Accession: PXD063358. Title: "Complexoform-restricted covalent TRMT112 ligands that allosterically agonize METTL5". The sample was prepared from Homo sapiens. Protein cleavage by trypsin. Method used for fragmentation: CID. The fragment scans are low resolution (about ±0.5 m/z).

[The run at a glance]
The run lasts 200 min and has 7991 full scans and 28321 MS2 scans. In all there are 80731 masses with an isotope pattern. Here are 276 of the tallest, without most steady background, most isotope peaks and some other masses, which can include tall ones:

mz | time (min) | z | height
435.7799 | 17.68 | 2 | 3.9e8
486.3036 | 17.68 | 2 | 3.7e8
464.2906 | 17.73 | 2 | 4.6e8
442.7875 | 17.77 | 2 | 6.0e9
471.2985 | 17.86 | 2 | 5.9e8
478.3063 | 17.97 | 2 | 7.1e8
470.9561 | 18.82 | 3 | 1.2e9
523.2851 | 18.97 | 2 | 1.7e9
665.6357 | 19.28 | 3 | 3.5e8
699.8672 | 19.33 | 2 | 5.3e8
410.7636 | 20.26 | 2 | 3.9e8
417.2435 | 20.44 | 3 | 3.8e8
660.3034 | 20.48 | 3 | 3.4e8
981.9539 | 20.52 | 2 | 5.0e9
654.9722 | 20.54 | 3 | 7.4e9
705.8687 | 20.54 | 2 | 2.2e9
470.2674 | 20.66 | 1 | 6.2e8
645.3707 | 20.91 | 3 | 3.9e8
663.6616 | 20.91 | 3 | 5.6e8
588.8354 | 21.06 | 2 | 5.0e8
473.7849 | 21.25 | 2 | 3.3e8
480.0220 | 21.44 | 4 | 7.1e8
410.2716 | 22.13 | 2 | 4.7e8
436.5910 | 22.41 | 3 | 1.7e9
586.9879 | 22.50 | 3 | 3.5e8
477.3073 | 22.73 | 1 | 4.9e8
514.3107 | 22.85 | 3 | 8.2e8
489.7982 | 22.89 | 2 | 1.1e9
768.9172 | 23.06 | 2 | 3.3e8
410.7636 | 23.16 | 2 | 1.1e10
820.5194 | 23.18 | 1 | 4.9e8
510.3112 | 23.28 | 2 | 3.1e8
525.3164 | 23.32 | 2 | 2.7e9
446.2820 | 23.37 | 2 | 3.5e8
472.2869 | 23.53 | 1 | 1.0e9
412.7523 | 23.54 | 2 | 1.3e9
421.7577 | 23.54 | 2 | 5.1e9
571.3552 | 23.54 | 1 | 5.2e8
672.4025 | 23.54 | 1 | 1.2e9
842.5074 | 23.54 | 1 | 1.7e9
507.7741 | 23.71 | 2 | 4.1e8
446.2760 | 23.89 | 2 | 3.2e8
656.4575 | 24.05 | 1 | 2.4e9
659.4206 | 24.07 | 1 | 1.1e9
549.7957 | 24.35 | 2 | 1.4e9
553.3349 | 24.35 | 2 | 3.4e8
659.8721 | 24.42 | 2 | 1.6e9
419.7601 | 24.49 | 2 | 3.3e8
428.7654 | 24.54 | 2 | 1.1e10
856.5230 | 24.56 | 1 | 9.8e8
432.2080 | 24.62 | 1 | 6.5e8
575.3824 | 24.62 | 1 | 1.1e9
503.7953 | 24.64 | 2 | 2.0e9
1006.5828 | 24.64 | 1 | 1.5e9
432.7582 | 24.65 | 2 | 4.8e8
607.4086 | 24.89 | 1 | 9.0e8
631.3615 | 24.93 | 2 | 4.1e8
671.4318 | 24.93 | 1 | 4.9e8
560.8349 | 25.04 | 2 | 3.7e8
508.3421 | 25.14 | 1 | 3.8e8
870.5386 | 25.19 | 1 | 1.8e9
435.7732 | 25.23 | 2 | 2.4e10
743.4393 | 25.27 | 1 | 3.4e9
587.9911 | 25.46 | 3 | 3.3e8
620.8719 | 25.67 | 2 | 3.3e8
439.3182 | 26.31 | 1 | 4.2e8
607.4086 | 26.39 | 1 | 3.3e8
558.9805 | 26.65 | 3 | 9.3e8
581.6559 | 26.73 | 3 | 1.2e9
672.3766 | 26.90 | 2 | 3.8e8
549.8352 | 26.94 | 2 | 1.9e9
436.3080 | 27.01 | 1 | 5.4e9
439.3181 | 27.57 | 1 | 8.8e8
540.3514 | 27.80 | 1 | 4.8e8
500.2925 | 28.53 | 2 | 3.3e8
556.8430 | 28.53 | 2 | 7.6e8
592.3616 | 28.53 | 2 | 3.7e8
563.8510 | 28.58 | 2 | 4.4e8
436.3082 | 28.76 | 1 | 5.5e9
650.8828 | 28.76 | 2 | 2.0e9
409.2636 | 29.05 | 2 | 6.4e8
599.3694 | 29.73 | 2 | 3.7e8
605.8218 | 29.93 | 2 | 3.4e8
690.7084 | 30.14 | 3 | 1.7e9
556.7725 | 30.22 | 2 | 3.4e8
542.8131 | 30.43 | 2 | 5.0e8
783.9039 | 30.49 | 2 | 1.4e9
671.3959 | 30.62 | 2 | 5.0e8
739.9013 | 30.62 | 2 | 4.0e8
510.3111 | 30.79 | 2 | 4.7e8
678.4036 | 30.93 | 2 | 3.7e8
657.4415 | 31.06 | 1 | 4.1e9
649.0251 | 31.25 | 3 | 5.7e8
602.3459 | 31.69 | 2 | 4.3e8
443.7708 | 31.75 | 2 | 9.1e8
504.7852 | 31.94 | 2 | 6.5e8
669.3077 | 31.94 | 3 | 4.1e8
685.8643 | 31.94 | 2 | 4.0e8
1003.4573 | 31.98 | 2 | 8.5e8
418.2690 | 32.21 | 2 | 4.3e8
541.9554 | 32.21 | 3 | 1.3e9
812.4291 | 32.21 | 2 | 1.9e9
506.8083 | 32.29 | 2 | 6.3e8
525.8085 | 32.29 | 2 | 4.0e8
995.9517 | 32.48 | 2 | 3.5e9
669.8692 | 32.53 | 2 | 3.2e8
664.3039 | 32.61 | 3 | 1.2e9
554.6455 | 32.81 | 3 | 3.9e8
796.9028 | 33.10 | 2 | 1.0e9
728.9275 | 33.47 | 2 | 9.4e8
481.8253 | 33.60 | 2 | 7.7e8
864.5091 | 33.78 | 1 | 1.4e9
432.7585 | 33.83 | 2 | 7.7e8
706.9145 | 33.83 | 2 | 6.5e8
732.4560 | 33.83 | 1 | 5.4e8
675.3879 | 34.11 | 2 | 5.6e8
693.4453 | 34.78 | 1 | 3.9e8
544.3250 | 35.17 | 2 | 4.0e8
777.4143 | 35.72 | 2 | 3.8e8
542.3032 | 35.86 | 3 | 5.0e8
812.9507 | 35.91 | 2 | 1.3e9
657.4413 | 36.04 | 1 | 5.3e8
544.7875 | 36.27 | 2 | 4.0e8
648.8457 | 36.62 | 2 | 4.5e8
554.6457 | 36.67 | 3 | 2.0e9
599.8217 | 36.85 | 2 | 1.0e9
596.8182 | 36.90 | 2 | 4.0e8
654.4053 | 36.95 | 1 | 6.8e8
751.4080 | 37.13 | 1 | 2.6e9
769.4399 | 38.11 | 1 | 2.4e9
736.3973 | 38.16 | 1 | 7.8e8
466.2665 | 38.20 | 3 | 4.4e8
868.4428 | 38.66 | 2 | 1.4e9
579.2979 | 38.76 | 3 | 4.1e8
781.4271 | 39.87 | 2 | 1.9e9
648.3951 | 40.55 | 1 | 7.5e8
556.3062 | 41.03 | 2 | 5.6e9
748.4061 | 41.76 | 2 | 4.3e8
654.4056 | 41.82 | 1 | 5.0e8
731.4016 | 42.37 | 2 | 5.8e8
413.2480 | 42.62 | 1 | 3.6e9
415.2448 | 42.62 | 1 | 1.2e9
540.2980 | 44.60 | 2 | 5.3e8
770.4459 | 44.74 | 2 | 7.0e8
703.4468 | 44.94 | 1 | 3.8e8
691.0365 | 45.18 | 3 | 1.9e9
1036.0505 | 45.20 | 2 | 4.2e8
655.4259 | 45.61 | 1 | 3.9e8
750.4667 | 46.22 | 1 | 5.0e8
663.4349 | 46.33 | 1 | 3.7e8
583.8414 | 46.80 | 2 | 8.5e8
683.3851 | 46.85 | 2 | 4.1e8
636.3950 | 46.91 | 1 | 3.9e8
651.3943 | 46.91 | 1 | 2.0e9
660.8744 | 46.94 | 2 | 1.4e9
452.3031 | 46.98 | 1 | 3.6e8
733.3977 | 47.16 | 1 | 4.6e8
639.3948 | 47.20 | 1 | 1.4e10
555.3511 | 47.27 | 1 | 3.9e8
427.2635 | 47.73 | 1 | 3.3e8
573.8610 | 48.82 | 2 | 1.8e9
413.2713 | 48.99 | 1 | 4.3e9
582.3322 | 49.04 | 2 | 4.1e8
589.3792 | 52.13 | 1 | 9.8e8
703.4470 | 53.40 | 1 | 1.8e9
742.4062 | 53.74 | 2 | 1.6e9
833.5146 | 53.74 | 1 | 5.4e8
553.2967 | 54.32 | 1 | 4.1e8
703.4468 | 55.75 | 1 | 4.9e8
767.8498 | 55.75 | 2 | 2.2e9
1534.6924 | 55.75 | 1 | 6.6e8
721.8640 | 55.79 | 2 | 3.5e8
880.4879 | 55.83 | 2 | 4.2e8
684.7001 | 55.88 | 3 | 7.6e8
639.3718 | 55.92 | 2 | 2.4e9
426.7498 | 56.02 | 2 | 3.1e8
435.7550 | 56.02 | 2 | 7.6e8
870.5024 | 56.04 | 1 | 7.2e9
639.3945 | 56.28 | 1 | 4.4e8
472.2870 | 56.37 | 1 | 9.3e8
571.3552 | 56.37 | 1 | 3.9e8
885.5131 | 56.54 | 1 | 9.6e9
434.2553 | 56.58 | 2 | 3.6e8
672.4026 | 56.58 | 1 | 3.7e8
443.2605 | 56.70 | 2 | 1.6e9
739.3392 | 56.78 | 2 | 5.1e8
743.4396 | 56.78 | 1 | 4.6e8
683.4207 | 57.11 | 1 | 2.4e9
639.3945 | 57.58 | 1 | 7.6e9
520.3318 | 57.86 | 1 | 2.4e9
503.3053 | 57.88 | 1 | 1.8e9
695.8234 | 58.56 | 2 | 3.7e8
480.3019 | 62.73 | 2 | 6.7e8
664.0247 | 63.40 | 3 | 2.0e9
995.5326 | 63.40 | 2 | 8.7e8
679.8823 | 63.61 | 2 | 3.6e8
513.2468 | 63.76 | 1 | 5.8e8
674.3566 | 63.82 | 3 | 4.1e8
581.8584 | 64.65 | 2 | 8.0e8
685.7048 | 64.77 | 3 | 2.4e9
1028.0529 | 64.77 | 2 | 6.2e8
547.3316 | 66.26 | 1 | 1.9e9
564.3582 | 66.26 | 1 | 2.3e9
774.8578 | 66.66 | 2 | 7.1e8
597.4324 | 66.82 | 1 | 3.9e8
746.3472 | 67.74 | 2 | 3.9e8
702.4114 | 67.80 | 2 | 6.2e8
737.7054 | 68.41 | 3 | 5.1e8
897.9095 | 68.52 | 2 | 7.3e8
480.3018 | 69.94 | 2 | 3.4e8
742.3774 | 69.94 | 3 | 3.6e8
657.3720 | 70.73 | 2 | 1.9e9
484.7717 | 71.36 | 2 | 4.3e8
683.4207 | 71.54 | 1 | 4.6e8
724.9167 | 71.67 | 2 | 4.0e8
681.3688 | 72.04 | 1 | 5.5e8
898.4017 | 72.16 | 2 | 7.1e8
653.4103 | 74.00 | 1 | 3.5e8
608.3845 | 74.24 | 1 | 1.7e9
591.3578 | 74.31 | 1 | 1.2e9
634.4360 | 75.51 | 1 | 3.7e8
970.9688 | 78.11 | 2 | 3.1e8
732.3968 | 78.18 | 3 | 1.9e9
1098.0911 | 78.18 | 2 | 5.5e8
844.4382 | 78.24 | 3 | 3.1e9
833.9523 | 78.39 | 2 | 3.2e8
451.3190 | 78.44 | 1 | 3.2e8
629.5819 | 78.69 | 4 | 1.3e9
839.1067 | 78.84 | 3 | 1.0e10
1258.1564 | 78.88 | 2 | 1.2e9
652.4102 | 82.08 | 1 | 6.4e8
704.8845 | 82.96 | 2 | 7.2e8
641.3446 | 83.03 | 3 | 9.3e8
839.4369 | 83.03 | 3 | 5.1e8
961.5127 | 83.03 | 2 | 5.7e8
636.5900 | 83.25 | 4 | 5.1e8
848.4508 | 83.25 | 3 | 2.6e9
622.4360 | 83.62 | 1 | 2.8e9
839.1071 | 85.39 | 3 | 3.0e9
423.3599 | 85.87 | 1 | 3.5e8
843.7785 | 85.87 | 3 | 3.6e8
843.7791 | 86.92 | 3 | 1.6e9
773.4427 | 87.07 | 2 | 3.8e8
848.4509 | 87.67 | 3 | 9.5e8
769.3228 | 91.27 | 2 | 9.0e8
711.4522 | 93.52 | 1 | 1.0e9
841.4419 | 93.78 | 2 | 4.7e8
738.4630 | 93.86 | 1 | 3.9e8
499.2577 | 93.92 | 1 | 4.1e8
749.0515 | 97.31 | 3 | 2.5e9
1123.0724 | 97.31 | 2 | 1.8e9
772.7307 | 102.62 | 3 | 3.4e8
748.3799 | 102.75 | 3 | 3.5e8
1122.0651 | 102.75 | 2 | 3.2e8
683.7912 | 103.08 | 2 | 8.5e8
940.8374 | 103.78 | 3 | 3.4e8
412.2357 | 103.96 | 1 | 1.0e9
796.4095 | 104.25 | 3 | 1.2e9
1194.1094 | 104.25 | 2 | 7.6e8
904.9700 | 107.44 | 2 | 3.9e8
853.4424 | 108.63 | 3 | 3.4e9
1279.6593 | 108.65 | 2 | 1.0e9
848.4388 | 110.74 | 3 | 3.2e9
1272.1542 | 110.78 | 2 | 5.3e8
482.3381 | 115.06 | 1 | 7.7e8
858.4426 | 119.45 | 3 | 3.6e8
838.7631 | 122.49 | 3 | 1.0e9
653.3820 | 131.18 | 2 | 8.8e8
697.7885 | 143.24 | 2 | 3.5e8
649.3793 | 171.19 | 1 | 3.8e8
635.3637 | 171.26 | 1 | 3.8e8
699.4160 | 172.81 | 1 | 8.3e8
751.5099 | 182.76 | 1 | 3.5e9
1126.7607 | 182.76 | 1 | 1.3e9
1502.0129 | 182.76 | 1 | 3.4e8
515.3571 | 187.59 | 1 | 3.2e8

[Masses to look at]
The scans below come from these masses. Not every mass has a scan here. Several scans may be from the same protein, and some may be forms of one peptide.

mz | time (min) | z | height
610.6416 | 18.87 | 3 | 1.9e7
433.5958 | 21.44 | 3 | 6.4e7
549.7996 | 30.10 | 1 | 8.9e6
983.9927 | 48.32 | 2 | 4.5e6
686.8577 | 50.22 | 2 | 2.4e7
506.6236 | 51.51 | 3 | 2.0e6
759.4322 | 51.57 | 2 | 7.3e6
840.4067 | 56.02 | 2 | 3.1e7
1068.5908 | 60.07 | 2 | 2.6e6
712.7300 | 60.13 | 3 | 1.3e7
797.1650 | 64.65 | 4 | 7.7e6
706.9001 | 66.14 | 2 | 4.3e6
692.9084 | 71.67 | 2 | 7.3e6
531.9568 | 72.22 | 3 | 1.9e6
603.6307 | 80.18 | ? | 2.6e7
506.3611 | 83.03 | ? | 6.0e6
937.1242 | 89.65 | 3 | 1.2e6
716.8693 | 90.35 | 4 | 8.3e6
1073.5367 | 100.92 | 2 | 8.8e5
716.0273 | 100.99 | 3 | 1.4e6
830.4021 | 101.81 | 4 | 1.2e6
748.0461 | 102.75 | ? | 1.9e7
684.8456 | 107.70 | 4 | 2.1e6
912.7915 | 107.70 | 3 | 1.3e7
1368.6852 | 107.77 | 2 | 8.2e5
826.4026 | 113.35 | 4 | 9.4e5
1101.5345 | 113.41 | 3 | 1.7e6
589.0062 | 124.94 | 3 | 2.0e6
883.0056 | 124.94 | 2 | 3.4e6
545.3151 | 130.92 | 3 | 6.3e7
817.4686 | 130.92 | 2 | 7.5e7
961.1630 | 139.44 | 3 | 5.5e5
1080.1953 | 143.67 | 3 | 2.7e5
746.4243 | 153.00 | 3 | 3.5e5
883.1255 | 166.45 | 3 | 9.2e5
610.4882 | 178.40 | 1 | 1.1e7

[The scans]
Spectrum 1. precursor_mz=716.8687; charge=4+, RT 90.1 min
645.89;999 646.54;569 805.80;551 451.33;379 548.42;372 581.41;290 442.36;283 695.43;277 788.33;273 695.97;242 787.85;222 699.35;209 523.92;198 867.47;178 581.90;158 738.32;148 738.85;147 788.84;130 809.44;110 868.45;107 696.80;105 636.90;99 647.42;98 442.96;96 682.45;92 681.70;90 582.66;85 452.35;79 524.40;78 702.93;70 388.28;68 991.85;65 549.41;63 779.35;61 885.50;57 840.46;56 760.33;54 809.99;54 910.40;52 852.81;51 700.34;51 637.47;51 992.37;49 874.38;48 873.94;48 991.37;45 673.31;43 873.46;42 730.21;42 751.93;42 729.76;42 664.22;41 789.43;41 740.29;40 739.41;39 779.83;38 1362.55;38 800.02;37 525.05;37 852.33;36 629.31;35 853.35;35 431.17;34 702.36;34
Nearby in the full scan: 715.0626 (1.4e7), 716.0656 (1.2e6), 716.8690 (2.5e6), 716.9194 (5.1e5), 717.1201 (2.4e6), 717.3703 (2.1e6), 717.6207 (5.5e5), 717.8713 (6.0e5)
Ions assigned: 431.17: b4, 442.36: y2^2, 451.33: y1, 452.35: y1 M+1, 523.92: y3^2, 581.41: y4^2, 629.31: b6-H2O, 645.89: y5^2, 681.70: b12^2, 695.43: y6^2, 738.32: b13^2, 751.93: y7^2, 760.33: b7, 788.33: b14^2, 809.44: y8^2, 873.46: y9^2, 874.38: b8, 1362.55: b12
Putative peptide: TSQNSELNNMQDLVEDYK(tmtpro)K(tmtpro) 0.99
Source protein: Keratin, type II cytoskeletal 2 epidermal (KRT2, P35908) (or a close relative), a common contaminant

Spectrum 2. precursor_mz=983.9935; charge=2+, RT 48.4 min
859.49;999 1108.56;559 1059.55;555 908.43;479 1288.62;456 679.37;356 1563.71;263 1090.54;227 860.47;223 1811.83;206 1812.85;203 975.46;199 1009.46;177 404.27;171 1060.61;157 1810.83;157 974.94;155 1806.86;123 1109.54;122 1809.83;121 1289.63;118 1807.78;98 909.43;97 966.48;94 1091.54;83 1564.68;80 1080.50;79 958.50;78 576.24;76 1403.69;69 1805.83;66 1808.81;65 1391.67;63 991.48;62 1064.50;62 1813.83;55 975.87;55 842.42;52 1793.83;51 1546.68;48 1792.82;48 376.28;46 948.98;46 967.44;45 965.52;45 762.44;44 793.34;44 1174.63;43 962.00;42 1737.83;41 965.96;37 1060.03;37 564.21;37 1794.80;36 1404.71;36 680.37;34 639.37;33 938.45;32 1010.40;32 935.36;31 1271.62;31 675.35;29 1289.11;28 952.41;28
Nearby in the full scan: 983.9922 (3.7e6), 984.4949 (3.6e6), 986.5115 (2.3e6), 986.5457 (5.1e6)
Ions assigned: 376.28: a1, 404.27: b1, 564.21: b2, 576.24: y5, 675.35: y6, 679.37: b3, 680.37: b3 M+1, 762.44: y7, 793.34: b4, 842.42: y8-NH3, 859.49: y8, 860.47: y8 M+1, 908.43: b5, 909.43: b5 M+1, 958.50: y9, 974.94: precursor-H2O^2, 991.48: b6-H2O, 1009.46: b6, 1010.40: b6 M+1, 1059.55: y10, 1080.50: a7, 1090.54: b7-H2O, 1108.56: b7, 1109.54: b7 M+1, 1174.63: y11, 1271.62: y12-NH3, 1288.62: y12, 1391.67: b10, 1403.69: y13, 1404.71: y13 M+1, 1546.68: y14-NH3, 1563.71: y14, 1564.68: y14 M+1, 1792.82: b14, 1793.83: b14 M+1
Putative peptide: (tmtpro)-VC(cam)DNDTVPSVSSINR 0.99
Source protein: Paired box protein Pax-5 (PAX5, Q02548) (or a close relative)

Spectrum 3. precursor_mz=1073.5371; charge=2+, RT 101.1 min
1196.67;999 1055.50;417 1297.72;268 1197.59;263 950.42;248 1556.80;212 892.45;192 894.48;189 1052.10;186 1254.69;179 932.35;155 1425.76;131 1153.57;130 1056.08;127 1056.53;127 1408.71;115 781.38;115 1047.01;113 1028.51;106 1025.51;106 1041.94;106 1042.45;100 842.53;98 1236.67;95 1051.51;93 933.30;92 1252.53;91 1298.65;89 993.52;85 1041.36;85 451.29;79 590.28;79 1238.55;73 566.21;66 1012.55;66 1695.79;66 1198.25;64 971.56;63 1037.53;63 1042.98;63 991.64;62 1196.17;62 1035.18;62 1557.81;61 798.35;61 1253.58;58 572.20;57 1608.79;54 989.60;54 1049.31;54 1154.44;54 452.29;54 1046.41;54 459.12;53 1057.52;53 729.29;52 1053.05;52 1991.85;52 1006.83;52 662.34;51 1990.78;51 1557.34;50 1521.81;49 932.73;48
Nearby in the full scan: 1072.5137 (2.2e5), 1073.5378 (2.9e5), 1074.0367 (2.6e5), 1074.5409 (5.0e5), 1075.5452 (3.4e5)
Ions assigned: 451.29: y1, 459.12: b4-H2O, 566.21: y2, 572.20: b5-H2O, 590.28: b5, 729.29: y3, 842.53: y4, 932.35: b8-H2O, 950.42: b8, 971.56: y5, 1028.51: y6, 1196.67: y8, 1197.59: y8 M+1, 1297.72: y9, 1298.65: y9 M+1, 1408.71: y10-NH3, 1425.76: y10, 1556.80: y11, 1695.79: b15
Putative peptide: EEFAIMQTPAGELYDK(tmtpro) 0.99
Source protein: Stalled ribosome sensor GCN1 (GCN1, Q92616)

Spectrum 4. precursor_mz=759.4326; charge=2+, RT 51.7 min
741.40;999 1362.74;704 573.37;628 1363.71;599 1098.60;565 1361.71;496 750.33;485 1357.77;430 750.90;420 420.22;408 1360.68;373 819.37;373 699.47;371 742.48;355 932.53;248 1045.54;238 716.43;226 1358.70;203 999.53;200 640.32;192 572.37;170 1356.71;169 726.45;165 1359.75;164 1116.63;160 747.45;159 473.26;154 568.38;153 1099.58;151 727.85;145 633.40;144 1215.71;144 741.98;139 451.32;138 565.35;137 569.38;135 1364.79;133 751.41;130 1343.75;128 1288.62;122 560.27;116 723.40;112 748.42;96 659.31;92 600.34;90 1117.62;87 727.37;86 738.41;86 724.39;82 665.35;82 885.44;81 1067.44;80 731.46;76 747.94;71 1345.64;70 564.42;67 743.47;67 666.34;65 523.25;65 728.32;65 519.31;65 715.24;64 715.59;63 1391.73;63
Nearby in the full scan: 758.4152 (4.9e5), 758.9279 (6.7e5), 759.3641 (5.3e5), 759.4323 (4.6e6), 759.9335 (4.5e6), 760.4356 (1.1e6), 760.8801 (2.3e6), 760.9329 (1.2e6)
Ions assigned: 420.22: b1, 473.26: y4, 519.31: b2, 568.38: y5-H2O, 633.40: b3, 699.47: y6, 750.33: precursor-H2O^2, 819.37: b5, 885.44: y8, 932.53: b6, 999.53: y9, 1045.54: b7, 1098.60: y10, 1116.63: b8, 1117.62: b8 M+1, 1215.71: b9, 1343.75: b10
Putative peptide: (tmtpro)-DVNGELIAVQR 0.99
Source protein: DNA repair protein RAD50 (RAD50, Q92878)

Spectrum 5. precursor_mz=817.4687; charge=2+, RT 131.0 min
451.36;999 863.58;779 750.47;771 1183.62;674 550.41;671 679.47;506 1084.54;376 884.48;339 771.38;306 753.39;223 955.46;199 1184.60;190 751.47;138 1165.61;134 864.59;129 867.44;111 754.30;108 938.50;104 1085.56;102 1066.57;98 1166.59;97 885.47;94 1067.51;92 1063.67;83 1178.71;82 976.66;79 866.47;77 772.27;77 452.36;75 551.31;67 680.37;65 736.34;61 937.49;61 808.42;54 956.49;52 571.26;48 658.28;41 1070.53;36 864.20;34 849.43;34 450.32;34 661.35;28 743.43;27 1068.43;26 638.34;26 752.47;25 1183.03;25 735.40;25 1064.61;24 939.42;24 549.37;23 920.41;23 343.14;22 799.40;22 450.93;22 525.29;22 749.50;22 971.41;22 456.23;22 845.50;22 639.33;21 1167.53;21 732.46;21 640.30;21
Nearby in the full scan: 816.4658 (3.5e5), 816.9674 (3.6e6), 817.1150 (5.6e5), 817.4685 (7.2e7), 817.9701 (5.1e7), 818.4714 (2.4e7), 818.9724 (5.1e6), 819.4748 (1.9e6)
Ions assigned: 343.14: b3, 451.36: y1, 452.36: y1 M+1, 456.23: b4, 550.41: y2, 551.31: y2 M+1, 571.26: b5, 658.28: b6, 661.35: y3-H2O, 679.47: y3, 680.37: y3 M+1, 732.46: y4-H2O, 743.43: a7, 750.47: y4, 751.47: y4 M+1, 753.39: b7-H2O, 754.30: b7-H2O M+1, 771.38: b7, 772.27: b7 M+1, 808.42: precursor-H2O^2, 845.50: y5-H2O, 863.58: y5, 866.47: b8-H2O, 867.44: b8-NH3, 884.48: b8, 885.47: b8 M+1, 937.49: b9-H2O, 938.50: b9-NH3, 939.42: b9-NH3 M+1, 955.46: b9, 956.49: b9 M+1, 976.66: y6, 1063.67: y7, 1064.61: y7 M+1, 1066.57: b10-H2O, 1084.54: b10, 1085.56: b10 M+1, 1165.61: b11-H2O, 1178.71: y8, 1183.62: b11, 1184.60: b11 M+1
Putative peptide: NLDLDSIIAEVK(tmtpro) 0.99
Source protein: Keratin, type II cytoskeletal 2 epidermal (KRT2, P35908) (or a close relative), a common contaminant

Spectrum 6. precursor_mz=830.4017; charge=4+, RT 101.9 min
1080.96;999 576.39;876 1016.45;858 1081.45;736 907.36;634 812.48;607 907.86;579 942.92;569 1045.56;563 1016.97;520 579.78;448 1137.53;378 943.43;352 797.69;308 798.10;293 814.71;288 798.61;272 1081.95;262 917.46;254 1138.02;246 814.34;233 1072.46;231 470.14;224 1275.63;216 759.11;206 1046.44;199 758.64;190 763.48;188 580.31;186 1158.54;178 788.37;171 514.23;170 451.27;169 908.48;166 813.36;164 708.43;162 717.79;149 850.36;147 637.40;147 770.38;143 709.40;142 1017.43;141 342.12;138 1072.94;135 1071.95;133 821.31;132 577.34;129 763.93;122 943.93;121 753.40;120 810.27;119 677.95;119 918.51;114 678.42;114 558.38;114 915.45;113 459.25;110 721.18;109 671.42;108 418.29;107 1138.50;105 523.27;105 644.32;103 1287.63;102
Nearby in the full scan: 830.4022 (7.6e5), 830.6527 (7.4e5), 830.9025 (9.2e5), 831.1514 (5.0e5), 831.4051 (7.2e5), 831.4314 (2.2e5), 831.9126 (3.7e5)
Ions assigned: 418.29: b1, 470.14: y4, 558.38: b3-H2O, 576.39: b3, 577.34: b3 M+1, 721.18: y19^3, 770.38: y14^2 or b5-H2O, 788.37: b5, 850.36: y15^2, 907.36: y16^2, 917.46: b6, 918.51: b6 M+1, 942.92: y17^2, 1016.45: y18^2, 1045.56: b7, 1046.44: b7 M+1, 1080.96: y19^2, 1137.53: y20^2, 1158.54: b8, 1287.63: b9
Putative peptide: (tmtpro)-LGTPDEQLEM(ox)ANC(cam)QAVILSVEDDTGHR 0.90
Source protein: Stalled ribosome sensor GCN1 (GCN1, Q92616)

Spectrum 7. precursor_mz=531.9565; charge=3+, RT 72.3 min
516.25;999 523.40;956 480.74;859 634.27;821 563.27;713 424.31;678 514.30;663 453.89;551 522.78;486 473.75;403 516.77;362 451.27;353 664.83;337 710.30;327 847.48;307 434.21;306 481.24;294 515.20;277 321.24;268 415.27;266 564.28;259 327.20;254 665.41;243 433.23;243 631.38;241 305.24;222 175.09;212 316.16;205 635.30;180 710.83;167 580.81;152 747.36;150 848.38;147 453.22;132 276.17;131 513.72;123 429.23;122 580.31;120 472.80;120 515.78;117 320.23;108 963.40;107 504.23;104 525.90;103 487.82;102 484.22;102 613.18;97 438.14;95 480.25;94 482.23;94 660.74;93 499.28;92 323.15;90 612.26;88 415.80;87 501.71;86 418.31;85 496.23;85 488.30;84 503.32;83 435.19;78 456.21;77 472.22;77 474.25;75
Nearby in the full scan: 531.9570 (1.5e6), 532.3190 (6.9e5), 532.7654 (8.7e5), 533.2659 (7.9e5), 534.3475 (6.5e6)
Ions assigned: 175.09: y1, 415.27: b5-H2O^2, 424.31: b5^2, 433.23: b1, 434.21: y3, 435.19: y3 M+1, 480.74: b6^2, 514.30: b2-H2O, 515.20: b2-H2O M+1, 516.25: b7^2, 525.90: precursor-H2O^3, 563.27: y4, 564.28: y4 M+1, 580.81: b8^2, 631.38: b3, 634.27: y5, 635.30: y5 M+1, 660.74: b9^2, 710.30: b10^2, 747.36: y6, 847.48: b5, 848.38: b5 M+1, 963.40: y8
Putative peptide: (tmtpro)-QVVSELAEC(cam)VR 0.99
Source protein: Gem-associated protein 4 (GEMIN4, P57678)

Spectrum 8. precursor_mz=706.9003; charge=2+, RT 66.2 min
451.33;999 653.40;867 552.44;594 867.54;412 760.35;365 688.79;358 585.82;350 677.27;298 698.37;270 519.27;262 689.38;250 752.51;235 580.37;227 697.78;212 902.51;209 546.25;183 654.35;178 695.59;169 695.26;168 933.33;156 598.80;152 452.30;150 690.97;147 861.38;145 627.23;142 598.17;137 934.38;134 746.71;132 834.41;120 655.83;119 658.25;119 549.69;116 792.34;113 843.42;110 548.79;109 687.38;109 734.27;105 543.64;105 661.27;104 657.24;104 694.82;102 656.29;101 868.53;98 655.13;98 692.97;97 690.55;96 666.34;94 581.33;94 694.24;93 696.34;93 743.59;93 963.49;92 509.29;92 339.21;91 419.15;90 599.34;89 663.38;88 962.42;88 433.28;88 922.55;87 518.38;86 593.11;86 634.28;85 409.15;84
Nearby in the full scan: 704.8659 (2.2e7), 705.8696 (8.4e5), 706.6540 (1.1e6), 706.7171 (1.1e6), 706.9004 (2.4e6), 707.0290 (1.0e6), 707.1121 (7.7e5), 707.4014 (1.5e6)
Ions assigned: 433.28: y1-H2O, 451.33: y1, 452.30: y1 M+1, 546.25: b5, 552.44: y2, 585.82: y8^2, 653.40: y3, 654.35: y3 M+1, 661.27: b6, 752.51: y4, 760.35: b7, 843.42: b8-H2O, 861.38: b8, 867.54: y5, 868.53: y5 M+1, 962.42: b9
Putative peptide: IEFGVDVTTK(tmtpro) 0.99
Source protein: Bifunctional phosphoribosylaminoimidazole carboxylase/phosphoribosylaminoimidazole succinocarboxamide synthetase (PAICS, P22234)

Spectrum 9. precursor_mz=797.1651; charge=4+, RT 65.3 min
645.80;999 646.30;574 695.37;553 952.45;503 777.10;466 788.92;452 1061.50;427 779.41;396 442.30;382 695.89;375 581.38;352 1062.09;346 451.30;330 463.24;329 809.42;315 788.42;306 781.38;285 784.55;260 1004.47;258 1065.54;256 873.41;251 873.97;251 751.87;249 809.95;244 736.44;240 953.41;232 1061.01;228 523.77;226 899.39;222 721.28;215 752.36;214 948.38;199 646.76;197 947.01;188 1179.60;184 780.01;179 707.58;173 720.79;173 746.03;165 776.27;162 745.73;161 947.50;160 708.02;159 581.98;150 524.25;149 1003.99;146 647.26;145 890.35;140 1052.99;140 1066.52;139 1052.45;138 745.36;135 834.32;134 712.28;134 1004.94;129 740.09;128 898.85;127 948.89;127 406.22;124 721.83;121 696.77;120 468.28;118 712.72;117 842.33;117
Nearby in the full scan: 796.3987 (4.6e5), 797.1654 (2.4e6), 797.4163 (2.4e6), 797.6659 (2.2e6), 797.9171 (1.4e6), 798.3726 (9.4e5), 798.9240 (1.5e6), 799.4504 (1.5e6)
Against scan 1, the neutral mass is about 321.19 Da heavier. Shared peaks include that scan's y1, y2^2, y4^2, y6^2 and y9^2. Moved by the same mass, divided by the ion's charge: that scan's b12^2 to 842.33.
Ions assigned: 406.22: b1, 442.30: y2^2, 451.30: y1, 581.38: y4^2, 695.37: y6^2, 720.79: b10^2, 736.44: b4, 788.42: y14^3, 842.33: b12^2, 873.41: y9^2, 898.85: b13^2 or y17^3, 947.01: y10^2, 948.38: b14^2, 952.45: b6, 953.41: b6 M+1, 1003.99: y11^2 or b15-H2O^2, 1061.01: y12^2, 1065.54: b7, 1066.52: b7 M+1, 1179.60: b8
Putative peptide: (tmtpro)-TSQN(deam)SELNNM(ox)QDLVEDYK(tmtpro)K(tmtpro) 0.60; (tmtpro)-TSQ(deam)NSELNNM(ox)QDLVEDYK(tmtpro)K(tmtpro) 0.35
The site of the modification is ambiguous.
Source protein: Keratin, type II cytoskeletal 2 epidermal (KRT2, P35908) (or a close relative), a common contaminant

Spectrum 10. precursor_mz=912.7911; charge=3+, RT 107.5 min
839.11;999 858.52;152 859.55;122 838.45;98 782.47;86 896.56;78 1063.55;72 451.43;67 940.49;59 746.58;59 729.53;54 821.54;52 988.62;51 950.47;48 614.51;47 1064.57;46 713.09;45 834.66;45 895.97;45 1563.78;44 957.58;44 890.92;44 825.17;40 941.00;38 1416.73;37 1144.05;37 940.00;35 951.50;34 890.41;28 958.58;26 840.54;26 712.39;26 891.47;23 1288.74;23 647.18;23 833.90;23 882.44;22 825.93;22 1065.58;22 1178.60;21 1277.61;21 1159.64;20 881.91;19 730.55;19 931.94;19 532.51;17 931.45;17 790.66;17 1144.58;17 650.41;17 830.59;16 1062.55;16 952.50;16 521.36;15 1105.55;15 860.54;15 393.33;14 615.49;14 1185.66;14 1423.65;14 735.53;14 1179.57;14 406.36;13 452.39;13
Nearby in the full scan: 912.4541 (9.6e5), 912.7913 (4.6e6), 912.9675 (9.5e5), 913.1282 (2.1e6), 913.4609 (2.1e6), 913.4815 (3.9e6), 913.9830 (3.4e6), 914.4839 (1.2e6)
Ions assigned: 406.36: b1, 451.43: y1, 452.39: y1 M+1, 614.51: y2, 615.49: y2 M+1, 729.53: y3, 730.55: y3 M+1, 833.90: b12^2, 840.54: y4-H2O, 858.52: y4, 890.41: b13^2, 940.00: b14^2, 957.58: y5, 958.58: y5 M+1, 1178.60: b8, 1179.57: b8 M+1, 1185.66: y7
Putative peptide: (tmtpro)-TSQNSELNNMQDLVEDYK(tmtpro) 0.99
Source protein: Keratin, type II cytoskeletal 2 epidermal (KRT2, P35908) (or a close relative), a common contaminant

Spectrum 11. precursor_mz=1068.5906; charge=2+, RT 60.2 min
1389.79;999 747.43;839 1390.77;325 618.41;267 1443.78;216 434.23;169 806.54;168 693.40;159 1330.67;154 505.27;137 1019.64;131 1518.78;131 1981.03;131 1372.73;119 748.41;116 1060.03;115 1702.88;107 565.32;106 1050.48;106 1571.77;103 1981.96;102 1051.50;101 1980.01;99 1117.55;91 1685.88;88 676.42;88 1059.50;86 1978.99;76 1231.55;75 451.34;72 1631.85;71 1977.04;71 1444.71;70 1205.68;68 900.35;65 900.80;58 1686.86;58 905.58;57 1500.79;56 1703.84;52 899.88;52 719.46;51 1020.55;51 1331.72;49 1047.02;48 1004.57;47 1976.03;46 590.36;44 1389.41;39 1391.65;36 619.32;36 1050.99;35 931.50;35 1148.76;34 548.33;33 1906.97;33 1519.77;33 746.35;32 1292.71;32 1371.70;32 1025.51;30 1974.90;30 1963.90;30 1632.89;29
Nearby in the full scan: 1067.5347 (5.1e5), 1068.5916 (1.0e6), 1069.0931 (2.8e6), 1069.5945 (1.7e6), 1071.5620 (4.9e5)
Ions assigned: 434.23: b1, 451.34: y1, 505.27: b2, 548.33: y2-NH3, 565.32: y2, 590.36: a3, 618.41: b3, 619.32: b3 M+1, 676.42: y3-NH3, 693.40: y3, 719.46: a4, 747.43: b4, 748.41: b4 M+1, 806.54: y4, 905.58: y5, 931.50: b6, 1019.64: y6, 1020.55: y6 M+1, 1059.50: precursor-H2O^2, 1117.55: b8, 1148.76: y7, 1205.68: y8, 1231.55: b9, 1292.71: y9, 1330.67: b10, 1331.72: b10 M+1, 1371.70: y10-H2O, 1372.73: y10-NH3, 1389.79: y10, 1390.77: y10 M+1, 1443.78: b11, 1444.71: b11 M+1, 1500.79: y11-H2O, 1518.78: y11, 1519.77: y11 M+1, 1571.77: b12, 1631.85: y12, 1632.89: y12 M+1, 1685.88: b13, 1686.86: b13 M+1, 1702.88: y13, 1703.84: y13 M+1
Putative peptide: (tmtpro)-EALEPSGENVIQNK(tmtpro) 0.99
Source protein: Erlin-1 (ERLIN1, O75477)

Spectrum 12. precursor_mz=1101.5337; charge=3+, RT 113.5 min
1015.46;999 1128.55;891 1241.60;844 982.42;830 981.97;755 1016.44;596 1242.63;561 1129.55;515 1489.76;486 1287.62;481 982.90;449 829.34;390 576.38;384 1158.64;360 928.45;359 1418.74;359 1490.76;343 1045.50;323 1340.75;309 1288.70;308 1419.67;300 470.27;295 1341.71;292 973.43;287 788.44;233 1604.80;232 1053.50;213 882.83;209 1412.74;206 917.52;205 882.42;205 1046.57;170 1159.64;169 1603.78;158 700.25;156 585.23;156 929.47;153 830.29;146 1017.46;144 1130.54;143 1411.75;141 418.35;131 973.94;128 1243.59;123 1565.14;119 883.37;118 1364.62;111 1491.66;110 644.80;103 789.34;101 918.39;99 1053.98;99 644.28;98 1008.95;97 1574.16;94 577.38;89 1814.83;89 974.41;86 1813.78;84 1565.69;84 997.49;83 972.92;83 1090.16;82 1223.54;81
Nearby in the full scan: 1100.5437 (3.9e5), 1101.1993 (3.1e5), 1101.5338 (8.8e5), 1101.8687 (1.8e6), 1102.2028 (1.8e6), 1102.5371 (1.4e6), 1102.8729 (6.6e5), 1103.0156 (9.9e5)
Compared with scan 6, this peptide measures about 16.00 Da lighter. The peaks in common include scan 6's b1, b3, b5, b6, b7, b8, b9 and y4. Moved by the same mass, divided by the ion's charge: scan 6's y18^2 to 1008.95.
Ions assigned: 418.35: b1, 470.27: y4, 576.38: b3, 577.38: b3 M+1, 585.23: y5, 700.25: y6, 788.44: b5, 789.34: b5 M+1, 829.34: y7, 830.29: y7 M+1, 882.83: b13^2, 917.52: b6, 918.39: b6 M+1, 928.45: y8, 929.47: y8 M+1, 982.42: b15^2, 997.49: y9-H2O, 1008.95: y18^2, 1015.46: y9, 1016.44: y9 M+1, 1045.50: b7, 1046.57: b7 M+1, 1128.55: y10, 1158.64: b8, 1159.64: b8 M+1, 1223.54: y11-H2O, 1241.60: y11, 1242.63: y11 M+1, 1287.62: b9, 1288.70: b9 M+1, 1340.75: y12, 1341.71: y12 M+1, 1364.62: y24^2, 1411.75: y13, 1418.74: b10, 1419.67: b10 M+1, 1489.76: b11, 1490.76: b11 M+1, 1565.14: b26^2, 1603.78: b12, 1813.78: y16, 1814.83: y16 M+1
Putative peptide: (tmtpro)-LGTPDEQLEMANC(cam)QAVILSVEDDTGHR 0.99
Source protein: Stalled ribosome sensor GCN1 (GCN1, Q92616)

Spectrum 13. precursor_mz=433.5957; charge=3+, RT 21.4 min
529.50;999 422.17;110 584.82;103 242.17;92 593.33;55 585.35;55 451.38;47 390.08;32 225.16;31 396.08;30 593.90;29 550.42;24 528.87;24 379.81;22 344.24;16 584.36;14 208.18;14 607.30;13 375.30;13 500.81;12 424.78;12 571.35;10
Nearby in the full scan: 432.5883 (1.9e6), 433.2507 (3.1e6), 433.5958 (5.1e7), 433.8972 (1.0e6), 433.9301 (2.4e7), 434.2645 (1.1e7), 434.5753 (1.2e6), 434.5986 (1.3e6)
Ions assigned: 225.16: b2-NH3, 242.17: b2, 379.81: y4^2, 396.08: y8^3, 451.38: y1, 529.50: y7^2, 550.42: y2, 584.82: y8-NH3^2 or y8-H2O^2, 593.33: y8^2
Putative peptide: LQGEIAHVK(tmtpro) 0.99
Source protein: Keratin, type II cytoskeletal 2 epidermal (KRT2, P35908) (or a close relative), a common contaminant

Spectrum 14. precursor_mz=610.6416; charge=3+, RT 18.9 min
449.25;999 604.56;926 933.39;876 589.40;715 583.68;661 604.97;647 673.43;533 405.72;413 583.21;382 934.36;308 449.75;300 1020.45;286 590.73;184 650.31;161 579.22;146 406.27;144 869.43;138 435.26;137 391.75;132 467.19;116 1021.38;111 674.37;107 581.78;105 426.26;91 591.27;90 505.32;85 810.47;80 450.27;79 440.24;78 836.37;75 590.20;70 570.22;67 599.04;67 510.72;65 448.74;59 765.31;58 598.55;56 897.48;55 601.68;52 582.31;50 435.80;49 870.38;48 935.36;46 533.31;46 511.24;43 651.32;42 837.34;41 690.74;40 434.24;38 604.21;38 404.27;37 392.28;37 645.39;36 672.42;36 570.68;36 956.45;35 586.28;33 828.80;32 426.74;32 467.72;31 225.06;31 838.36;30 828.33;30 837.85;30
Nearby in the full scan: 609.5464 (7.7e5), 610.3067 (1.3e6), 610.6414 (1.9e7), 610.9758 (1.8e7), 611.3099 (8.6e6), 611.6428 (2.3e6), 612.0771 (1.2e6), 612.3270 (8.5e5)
Ions assigned: 404.27: b1, 405.72: b5^2, 449.25: b6^2, 467.19: y9^2, 505.32: b2, 510.72: y10^2, 533.31: b8^2, 579.22: y5, 581.78: b9-H2O^2, 590.73: b9^2, 604.56: precursor-H2O^3, 645.39: a4, 650.31: y6, 651.32: y6 M+1, 673.43: b4, 674.37: b4 M+1, 765.31: y7, 810.47: b5, 828.33: b14^2, 836.37: y8, 837.34: y8 M+1, 869.43: a6, 897.48: b6, 933.39: y9, 934.36: y9 M+1, 1020.45: y10, 1021.38: y10 M+1
Putative peptide: (tmtpro)-VTPAHSPADAEM(ox)GAR 0.99
Source protein: Valine--tRNA ligase, mitochondrial (VARS2, Q5ST30)

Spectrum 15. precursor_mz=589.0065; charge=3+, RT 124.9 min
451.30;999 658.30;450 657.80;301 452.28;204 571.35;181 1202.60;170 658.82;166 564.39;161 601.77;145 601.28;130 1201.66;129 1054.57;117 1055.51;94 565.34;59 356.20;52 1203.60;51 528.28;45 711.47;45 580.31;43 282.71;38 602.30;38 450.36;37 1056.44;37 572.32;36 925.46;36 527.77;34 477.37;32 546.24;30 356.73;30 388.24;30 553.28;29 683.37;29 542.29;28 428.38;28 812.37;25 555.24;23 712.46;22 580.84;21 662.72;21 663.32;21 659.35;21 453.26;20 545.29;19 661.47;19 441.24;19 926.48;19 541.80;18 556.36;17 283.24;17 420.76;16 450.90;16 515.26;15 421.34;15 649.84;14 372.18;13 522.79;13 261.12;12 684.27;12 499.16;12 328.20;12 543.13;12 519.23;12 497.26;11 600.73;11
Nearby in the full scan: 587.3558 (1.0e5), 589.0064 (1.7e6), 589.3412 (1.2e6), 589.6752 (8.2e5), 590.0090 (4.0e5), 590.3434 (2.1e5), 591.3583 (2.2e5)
Ions assigned: 282.71: y2^2, 356.20: y3^2, 451.30: y1, 452.28: y1 M+1, 477.37: y5^2, 527.77: b9^2, 542.29: y6^2, 555.24: b5, 564.39: y2, 565.34: y2 M+1, 601.77: b10^2, 658.30: b11^2, 683.37: b6, 684.27: b6 M+1, 711.47: y3, 712.46: y3 M+1, 812.37: b7, 925.46: b8, 926.48: b8 M+1, 1054.57: b9, 1055.51: b9 M+1, 1201.66: b10
Putative peptide: VDLLNQEIEFLK(tmtpro) 0.99
Source protein: Keratin, type II cytoskeletal 2 epidermal (KRT2, P35908) (or a close relative), a common contaminant

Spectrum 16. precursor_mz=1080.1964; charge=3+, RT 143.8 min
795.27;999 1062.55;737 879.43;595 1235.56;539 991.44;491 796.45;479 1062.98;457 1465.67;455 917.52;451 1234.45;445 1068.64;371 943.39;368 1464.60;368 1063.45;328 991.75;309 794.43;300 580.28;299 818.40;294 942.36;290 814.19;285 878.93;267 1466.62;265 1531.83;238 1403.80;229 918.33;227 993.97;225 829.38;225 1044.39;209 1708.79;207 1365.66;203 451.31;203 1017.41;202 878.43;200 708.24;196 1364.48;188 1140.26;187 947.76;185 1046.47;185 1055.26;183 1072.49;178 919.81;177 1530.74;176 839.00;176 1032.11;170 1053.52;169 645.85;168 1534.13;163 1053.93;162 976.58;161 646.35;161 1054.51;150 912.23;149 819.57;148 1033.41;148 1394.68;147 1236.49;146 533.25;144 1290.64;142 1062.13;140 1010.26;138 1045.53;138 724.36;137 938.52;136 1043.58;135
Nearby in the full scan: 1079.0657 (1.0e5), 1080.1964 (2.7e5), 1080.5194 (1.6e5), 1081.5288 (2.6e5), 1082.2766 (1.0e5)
Ions assigned: 451.31: y3, 533.25: b2, 580.28: y4, 708.24: y5, 794.43: b12^2, 795.27: y6, 796.45: y6 M+1, 818.40: b5, 819.57: b5 M+1, 878.43: b14-H2O^2, 917.52: b6, 942.36: y7, 1046.47: b7, 1234.45: y9, 1464.60: y11, 1530.74: b11
Putative peptide: (tmtpro)-EVTLAVENELQGSVTEYEFSQEEFR at M+1 0.70; (tmtpro)-EVTLAVEN(deam)ELQGSVTEYEFSQEEFR 0.30
The extra dalton could be deamidation or an isotope peak.
Source protein: Nuclear pore complex protein Nup160 (NUP160, Q12769)

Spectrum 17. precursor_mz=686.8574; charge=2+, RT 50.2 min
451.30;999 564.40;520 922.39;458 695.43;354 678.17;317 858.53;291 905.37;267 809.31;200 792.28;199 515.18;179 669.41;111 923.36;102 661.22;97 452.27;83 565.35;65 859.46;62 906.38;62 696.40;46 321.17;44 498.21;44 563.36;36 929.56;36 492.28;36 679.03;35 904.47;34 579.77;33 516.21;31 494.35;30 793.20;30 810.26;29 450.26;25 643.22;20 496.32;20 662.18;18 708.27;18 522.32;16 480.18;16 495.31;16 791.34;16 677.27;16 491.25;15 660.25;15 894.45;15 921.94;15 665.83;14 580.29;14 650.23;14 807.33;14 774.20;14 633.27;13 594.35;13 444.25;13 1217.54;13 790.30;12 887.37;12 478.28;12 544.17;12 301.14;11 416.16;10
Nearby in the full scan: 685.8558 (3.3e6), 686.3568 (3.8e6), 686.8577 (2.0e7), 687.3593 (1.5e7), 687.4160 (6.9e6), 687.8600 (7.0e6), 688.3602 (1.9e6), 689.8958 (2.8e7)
Ions assigned: 451.30: y1, 452.27: y1 M+1, 498.21: b5-NH3, 515.18: b5, 516.21: b5 M+1, 564.40: y2, 565.35: y2 M+1, 579.77: y7^2, 661.22: b6-NH3, 662.18: b6-NH3 M+1, 695.43: y3, 696.40: y3 M+1, 792.28: b7-NH3, 793.20: b7-NH3 M+1, 809.31: b7, 810.26: b7 M+1, 858.53: y4, 859.46: y4 M+1, 904.47: b8-H2O, 905.37: b8-NH3, 906.38: b8-NH3 M+1, 922.39: b8, 923.36: b8 M+1, 929.56: y5
Putative peptide: DVDNAYMIK(tmtpro) 0.99
Source protein: Keratin, type II cytoskeletal 2 epidermal (KRT2, P35908) (or a close relative), a common contaminant

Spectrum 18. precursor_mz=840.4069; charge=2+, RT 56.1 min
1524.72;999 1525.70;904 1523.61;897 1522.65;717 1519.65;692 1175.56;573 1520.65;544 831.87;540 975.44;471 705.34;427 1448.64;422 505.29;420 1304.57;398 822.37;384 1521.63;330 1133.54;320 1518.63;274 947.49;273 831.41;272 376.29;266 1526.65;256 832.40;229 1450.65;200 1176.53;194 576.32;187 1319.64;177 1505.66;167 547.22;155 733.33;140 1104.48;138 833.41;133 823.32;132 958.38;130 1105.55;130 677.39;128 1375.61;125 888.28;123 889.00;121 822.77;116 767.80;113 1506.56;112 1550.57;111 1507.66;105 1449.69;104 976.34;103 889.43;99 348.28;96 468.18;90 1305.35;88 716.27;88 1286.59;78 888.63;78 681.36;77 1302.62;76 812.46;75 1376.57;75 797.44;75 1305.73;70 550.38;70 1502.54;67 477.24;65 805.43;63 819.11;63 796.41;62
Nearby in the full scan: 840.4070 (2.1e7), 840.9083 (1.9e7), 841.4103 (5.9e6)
Ions assigned: 348.28: a1, 376.29: b1, 477.24: a2, 505.29: b2, 547.22: y4, 576.32: b3, 677.39: a4, 705.34: b4, 716.27: y5-NH3, 733.33: y5, 805.43: a5, 831.87: precursor-H2O^2, 947.49: b6, 958.38: y7-NH3, 975.44: y7, 976.34: y7 M+1, 1104.48: y8, 1133.54: b7, 1175.56: y9, 1176.53: y9 M+1, 1286.59: y10-H2O, 1302.62: b8-NH3, 1304.57: y10, 1319.64: b8, 1448.64: b9, 1449.69: b9 M+1, 1505.66: b10, 1506.56: b10 M+1
Putative peptide: (tmtpro)-AEAEQNWWEGR 0.99
Source protein: Proto-oncogene vav (VAV1, P15498)

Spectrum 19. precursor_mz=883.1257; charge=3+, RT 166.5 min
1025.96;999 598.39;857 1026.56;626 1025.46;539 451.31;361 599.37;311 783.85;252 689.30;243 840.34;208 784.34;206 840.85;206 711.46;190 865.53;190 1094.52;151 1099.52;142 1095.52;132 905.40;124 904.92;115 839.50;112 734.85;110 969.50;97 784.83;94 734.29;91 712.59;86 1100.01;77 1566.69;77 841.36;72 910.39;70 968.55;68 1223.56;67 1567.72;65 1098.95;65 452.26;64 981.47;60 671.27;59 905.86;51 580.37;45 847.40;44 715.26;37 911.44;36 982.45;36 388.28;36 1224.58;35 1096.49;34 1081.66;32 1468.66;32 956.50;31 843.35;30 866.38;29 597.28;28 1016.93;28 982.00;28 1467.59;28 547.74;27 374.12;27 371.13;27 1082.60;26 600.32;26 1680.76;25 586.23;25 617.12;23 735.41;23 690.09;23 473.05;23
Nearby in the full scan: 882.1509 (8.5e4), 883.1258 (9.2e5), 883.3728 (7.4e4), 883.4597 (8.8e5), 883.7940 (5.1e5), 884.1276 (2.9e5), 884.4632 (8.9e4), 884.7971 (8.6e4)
Ions assigned: 451.31: y1, 452.26: y1 M+1, 580.37: y2-H2O, 598.39: y2, 599.37: y2 M+1, 711.46: y3, 712.59: y3 M+1, 734.29: b10^2, 783.85: b11^2, 839.50: y4, 840.34: b12^2, 905.40: b13^2, 910.39: b5, 911.44: b5 M+1, 968.55: y5, 981.47: b6, 1025.96: b15^2, 1081.66: y6, 1082.60: y6 M+1, 1094.52: b7, 1095.52: b7 M+1, 1099.52: b16^2, 1223.56: b8, 1224.58: b8 M+1, 1467.59: b10, 1566.69: b11, 1567.72: b11 M+1
Putative peptide: (tmtpro)-EM(ox)DDVAIEDEVLEQLFK(tmtpro) 0.99
Source protein: Nibrin (NBN, O60934)

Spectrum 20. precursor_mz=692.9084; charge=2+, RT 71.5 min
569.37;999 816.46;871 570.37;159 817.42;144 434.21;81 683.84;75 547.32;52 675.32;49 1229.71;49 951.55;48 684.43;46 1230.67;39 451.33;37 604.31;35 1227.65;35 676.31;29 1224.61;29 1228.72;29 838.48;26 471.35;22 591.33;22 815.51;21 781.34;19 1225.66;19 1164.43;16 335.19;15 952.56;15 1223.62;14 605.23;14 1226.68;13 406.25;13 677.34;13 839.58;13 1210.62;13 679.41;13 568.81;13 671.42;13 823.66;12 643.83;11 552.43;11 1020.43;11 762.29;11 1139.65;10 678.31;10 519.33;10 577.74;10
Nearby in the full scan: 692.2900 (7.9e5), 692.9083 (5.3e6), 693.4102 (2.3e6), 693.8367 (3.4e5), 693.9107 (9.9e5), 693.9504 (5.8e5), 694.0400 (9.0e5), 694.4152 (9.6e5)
Ions assigned: 434.21: b1, 547.32: b2, 569.37: y5, 570.37: y5 M+1, 604.31: b3, 605.23: b3 M+1, 683.84: precursor-H2O^2, 816.46: b5, 817.42: b5 M+1, 838.48: y8, 839.58: y8 M+1, 951.55: y9, 952.56: y9 M+1, 1139.65: b8
Putative peptide: (tmtpro)-ELGPDPLLAR 0.99
Source protein: Interleukin-4 receptor subunit alpha (IL4R, P24394)

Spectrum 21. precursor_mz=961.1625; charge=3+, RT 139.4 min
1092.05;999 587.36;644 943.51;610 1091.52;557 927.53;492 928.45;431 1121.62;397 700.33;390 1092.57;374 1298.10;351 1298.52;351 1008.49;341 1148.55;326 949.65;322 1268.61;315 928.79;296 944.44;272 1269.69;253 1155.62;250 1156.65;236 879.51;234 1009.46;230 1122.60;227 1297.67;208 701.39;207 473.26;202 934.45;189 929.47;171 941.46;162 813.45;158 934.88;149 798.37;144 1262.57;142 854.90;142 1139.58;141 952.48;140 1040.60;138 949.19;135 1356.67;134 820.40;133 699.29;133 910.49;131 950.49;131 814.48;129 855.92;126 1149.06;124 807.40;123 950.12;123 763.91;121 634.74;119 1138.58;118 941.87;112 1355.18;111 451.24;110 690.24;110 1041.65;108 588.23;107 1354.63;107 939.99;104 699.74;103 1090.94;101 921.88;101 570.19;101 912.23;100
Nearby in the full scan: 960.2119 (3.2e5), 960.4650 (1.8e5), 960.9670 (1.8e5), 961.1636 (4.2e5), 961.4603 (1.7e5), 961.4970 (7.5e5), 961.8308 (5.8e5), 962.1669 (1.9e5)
Ions assigned: 473.26: y4, 587.36: y5, 588.23: y5 M+1, 700.33: y6, 701.39: y6 M+1, 763.91: b11^2, 798.37: b12-H2O^2 or y14-H2O^2, 807.40: y14^2 or b12^2, 813.45: y7, 854.90: b13-H2O^2, 879.51: b6, 910.49: y8-NH3, 921.88: b14^2, 927.53: y8, 1008.49: b7, 1009.46: b7 M+1, 1040.60: y9, 1041.65: y9 M+1, 1091.52: b17^2, 1121.62: b8, 1122.60: b8 M+1, 1138.58: y10-NH3, 1148.55: b18^2, 1155.62: y10, 1262.57: b20^2, 1268.61: b9 or y11, 1298.10: b21^2, 1354.63: b22^2
Putative peptide: (tmtpro)-TSGDTLELM(ox)EESLDINLLNNAIR 0.99
Source protein: Nuclear pore complex protein Nup160 (NUP160, Q12769)

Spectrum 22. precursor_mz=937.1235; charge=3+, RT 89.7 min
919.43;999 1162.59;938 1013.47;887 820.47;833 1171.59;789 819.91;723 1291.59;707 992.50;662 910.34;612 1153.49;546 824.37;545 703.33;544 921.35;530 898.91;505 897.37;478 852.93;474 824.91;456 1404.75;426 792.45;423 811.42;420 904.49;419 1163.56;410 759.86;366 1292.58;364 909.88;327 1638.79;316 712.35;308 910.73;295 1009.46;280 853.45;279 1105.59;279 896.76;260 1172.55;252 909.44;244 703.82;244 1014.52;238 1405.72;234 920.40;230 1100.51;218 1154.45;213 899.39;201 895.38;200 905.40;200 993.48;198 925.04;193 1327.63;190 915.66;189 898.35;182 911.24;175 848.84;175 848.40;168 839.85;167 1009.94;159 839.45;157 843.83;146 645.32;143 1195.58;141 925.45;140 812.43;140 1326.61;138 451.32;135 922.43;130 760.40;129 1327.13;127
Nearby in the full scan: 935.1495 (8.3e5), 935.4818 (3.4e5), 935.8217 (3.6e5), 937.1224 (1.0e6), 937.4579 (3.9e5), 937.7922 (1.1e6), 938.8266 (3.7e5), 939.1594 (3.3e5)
Ions assigned: 645.32: y5, 703.82: b10^2, 712.35: b3, 759.86: b11^2, 792.45: y6, 811.42: b4, 812.43: b4 M+1, 819.91: y14^2, 824.37: b12^2, 843.83: b13-H2O^2, 852.93: b13^2, 898.91: y16^2, 909.88: b14^2, 921.35: y7, 922.43: y7 M+1, 992.50: y8, 993.48: y8 M+1, 1009.46: b16^2, 1013.47: b6, 1014.52: b6 M+1, 1100.51: b7, 1105.59: y9, 1153.49: b8-H2O, 1154.45: b8-H2O M+1, 1162.59: y10, 1163.56: y10 M+1, 1171.59: b8, 1172.55: b8 M+1, 1195.58: y21^2, 1291.59: y11, 1292.58: y11 M+1, 1404.75: y12, 1638.79: y14
Putative peptide: (tmtpro)-DYEVSDSAPHLEGLAEFQENVR 0.99
Source protein: Kinetochore protein Spc25 (SPC25, Q9HBM1)

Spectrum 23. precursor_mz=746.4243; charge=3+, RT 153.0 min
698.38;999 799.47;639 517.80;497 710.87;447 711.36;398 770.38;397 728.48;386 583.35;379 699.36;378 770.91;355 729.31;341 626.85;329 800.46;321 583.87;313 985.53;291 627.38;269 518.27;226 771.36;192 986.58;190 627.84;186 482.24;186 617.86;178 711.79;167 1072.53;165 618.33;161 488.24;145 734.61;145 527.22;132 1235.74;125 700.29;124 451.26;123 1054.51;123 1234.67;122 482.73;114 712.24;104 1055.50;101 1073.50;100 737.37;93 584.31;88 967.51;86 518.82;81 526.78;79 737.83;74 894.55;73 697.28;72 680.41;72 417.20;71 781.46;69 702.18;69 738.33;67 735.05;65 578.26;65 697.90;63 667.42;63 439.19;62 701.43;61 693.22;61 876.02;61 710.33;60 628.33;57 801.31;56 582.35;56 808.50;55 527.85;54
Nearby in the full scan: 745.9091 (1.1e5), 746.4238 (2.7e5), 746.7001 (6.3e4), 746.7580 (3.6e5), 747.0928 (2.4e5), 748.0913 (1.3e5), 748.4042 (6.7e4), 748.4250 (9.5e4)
Ions assigned: 417.20: y3, 488.24: y4, 583.35: b8^2 or y5-H2O, 617.86: b9-H2O^2, 626.85: b9^2, 698.38: y6, 699.36: y6 M+1, 710.87: b10-H2O^2, 770.38: b11^2, 799.47: y7, 800.46: y7 M+1, 894.55: b5, 967.51: y8-H2O, 985.53: y8, 986.58: y8 M+1, 1054.51: y9-H2O, 1055.50: y9-H2O M+1, 1072.53: y9, 1073.50: y9 M+1
Putative peptide: (tmtpro)-VIYTLSALSWTPIAQNR 0.99
Source protein: Proto-oncogene vav (VAV1, P15498)

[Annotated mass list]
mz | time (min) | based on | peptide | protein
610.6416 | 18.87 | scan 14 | (tmtpro)-VTPAHSPADAEM(ox)GAR | VARS2
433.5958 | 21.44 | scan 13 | LQGEIAHVK(tmtpro) | KRT2 (or a close relative), a contaminant
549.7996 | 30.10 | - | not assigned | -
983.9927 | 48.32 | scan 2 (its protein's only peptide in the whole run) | (tmtpro)-VC(cam)DNDTVPSVSSINR | PAX5 (or a close relative) (rests on one peptide)
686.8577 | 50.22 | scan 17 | DVDNAYMIK(tmtpro) | KRT2 (or a close relative), a contaminant
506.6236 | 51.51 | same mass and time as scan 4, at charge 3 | (tmtpro)-DVNGELIAVQR | RAD50
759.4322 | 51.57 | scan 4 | (tmtpro)-DVNGELIAVQR | RAD50
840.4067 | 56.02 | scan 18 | (tmtpro)-AEAEQNWWEGR | VAV1
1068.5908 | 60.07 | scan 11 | (tmtpro)-EALEPSGENVIQNK(tmtpro) | ERLIN1
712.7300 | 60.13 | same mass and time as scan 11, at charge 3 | (tmtpro)-EALEPSGENVIQNK(tmtpro) | ERLIN1
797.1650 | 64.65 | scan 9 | (tmtpro)-TSQN(deam)SELNNM(ox)QDLVEDYK(tmtpro)K(tmtpro) (site uncertain) | KRT2 (or a close relative), a contaminant
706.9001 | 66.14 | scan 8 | IEFGVDVTTK(tmtpro) | PAICS
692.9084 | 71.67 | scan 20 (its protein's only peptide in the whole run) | (tmtpro)-ELGPDPLLAR | IL4R (rests on one peptide)
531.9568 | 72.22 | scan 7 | (tmtpro)-QVVSELAEC(cam)VR | GEMIN4
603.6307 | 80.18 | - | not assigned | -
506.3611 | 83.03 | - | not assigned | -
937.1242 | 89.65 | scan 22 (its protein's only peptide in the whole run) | (tmtpro)-DYEVSDSAPHLEGLAEFQENVR | SPC25 (rests on one peptide)
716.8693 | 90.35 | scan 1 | TSQNSELNNMQDLVEDYK(tmtpro)K(tmtpro) | KRT2 (or a close relative), a contaminant
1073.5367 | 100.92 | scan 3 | EEFAIMQTPAGELYDK(tmtpro) | GCN1
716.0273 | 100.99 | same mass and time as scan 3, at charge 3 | EEFAIMQTPAGELYDK(tmtpro) | GCN1
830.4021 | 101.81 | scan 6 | (tmtpro)-LGTPDEQLEM(ox)ANC(cam)QAVILSVEDDTGHR | GCN1
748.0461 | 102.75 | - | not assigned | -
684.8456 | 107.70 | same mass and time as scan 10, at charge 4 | (tmtpro)-TSQNSELNNMQDLVEDYK(tmtpro) | KRT2 (or a close relative), a contaminant
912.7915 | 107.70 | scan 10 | (tmtpro)-TSQNSELNNMQDLVEDYK(tmtpro) | KRT2 (or a close relative), a contaminant
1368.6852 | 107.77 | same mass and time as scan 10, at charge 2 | (tmtpro)-TSQNSELNNMQDLVEDYK(tmtpro) | KRT2 (or a close relative), a contaminant
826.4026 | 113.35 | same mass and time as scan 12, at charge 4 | (tmtpro)-LGTPDEQLEMANC(cam)QAVILSVEDDTGHR | GCN1
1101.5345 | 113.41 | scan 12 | (tmtpro)-LGTPDEQLEMANC(cam)QAVILSVEDDTGHR | GCN1
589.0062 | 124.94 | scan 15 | VDLLNQEIEFLK(tmtpro) | KRT2 (or a close relative), a contaminant
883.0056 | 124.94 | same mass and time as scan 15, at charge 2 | VDLLNQEIEFLK(tmtpro) | KRT2 (or a close relative), a contaminant
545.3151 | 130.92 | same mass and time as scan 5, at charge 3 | NLDLDSIIAEVK(tmtpro) | KRT2 (or a close relative), a contaminant
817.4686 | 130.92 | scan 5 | NLDLDSIIAEVK(tmtpro) | KRT2 (or a close relative), a contaminant
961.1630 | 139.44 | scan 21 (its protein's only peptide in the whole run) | (tmtpro)-TSGDTLELM(ox)EESLDINLLNNAIR | NUP160 (rests on one peptide)
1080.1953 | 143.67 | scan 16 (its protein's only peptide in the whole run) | (tmtpro)-EVTLAVENELQGSVTEYEFSQEEFR at M+1 (uncertain) | NUP160 (rests on one peptide)
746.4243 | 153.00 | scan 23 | (tmtpro)-VIYTLSALSWTPIAQNR | VAV1
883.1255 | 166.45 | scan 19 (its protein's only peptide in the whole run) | (tmtpro)-EM(ox)DDVAIEDEVLEQLFK(tmtpro) | NBN (rests on one peptide)
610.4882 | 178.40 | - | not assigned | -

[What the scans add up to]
- Scans 1, 5, 9, 10, 13, 15 and 17: 6 peptides of Keratin, type II cytoskeletal 2 epidermal (KRT2, P35908), a common contaminant. These scans cover residues 248-266, 288-296, 303-314, 342-353 and 406-414 of its 639 residues. 1 of the peptides could also come from a close relative.
- Scans 3, 6 and 12: 2 peptides of Stalled ribosome sensor GCN1 (GCN1, Q92616). These scans cover residues 761-776 and 2124-2150 of its 2671 residues.
- Scans 16 and 21: 2 peptides of Nuclear pore complex protein Nup160 (NUP160, Q12769). These scans cover residues 107-129 and 497-521 of its 1436 residues.
- Scans 18 and 23: 2 peptides of Proto-oncogene vav (VAV1, P15498). These scans cover residues 108-124 and 630-640 of its 845 residues.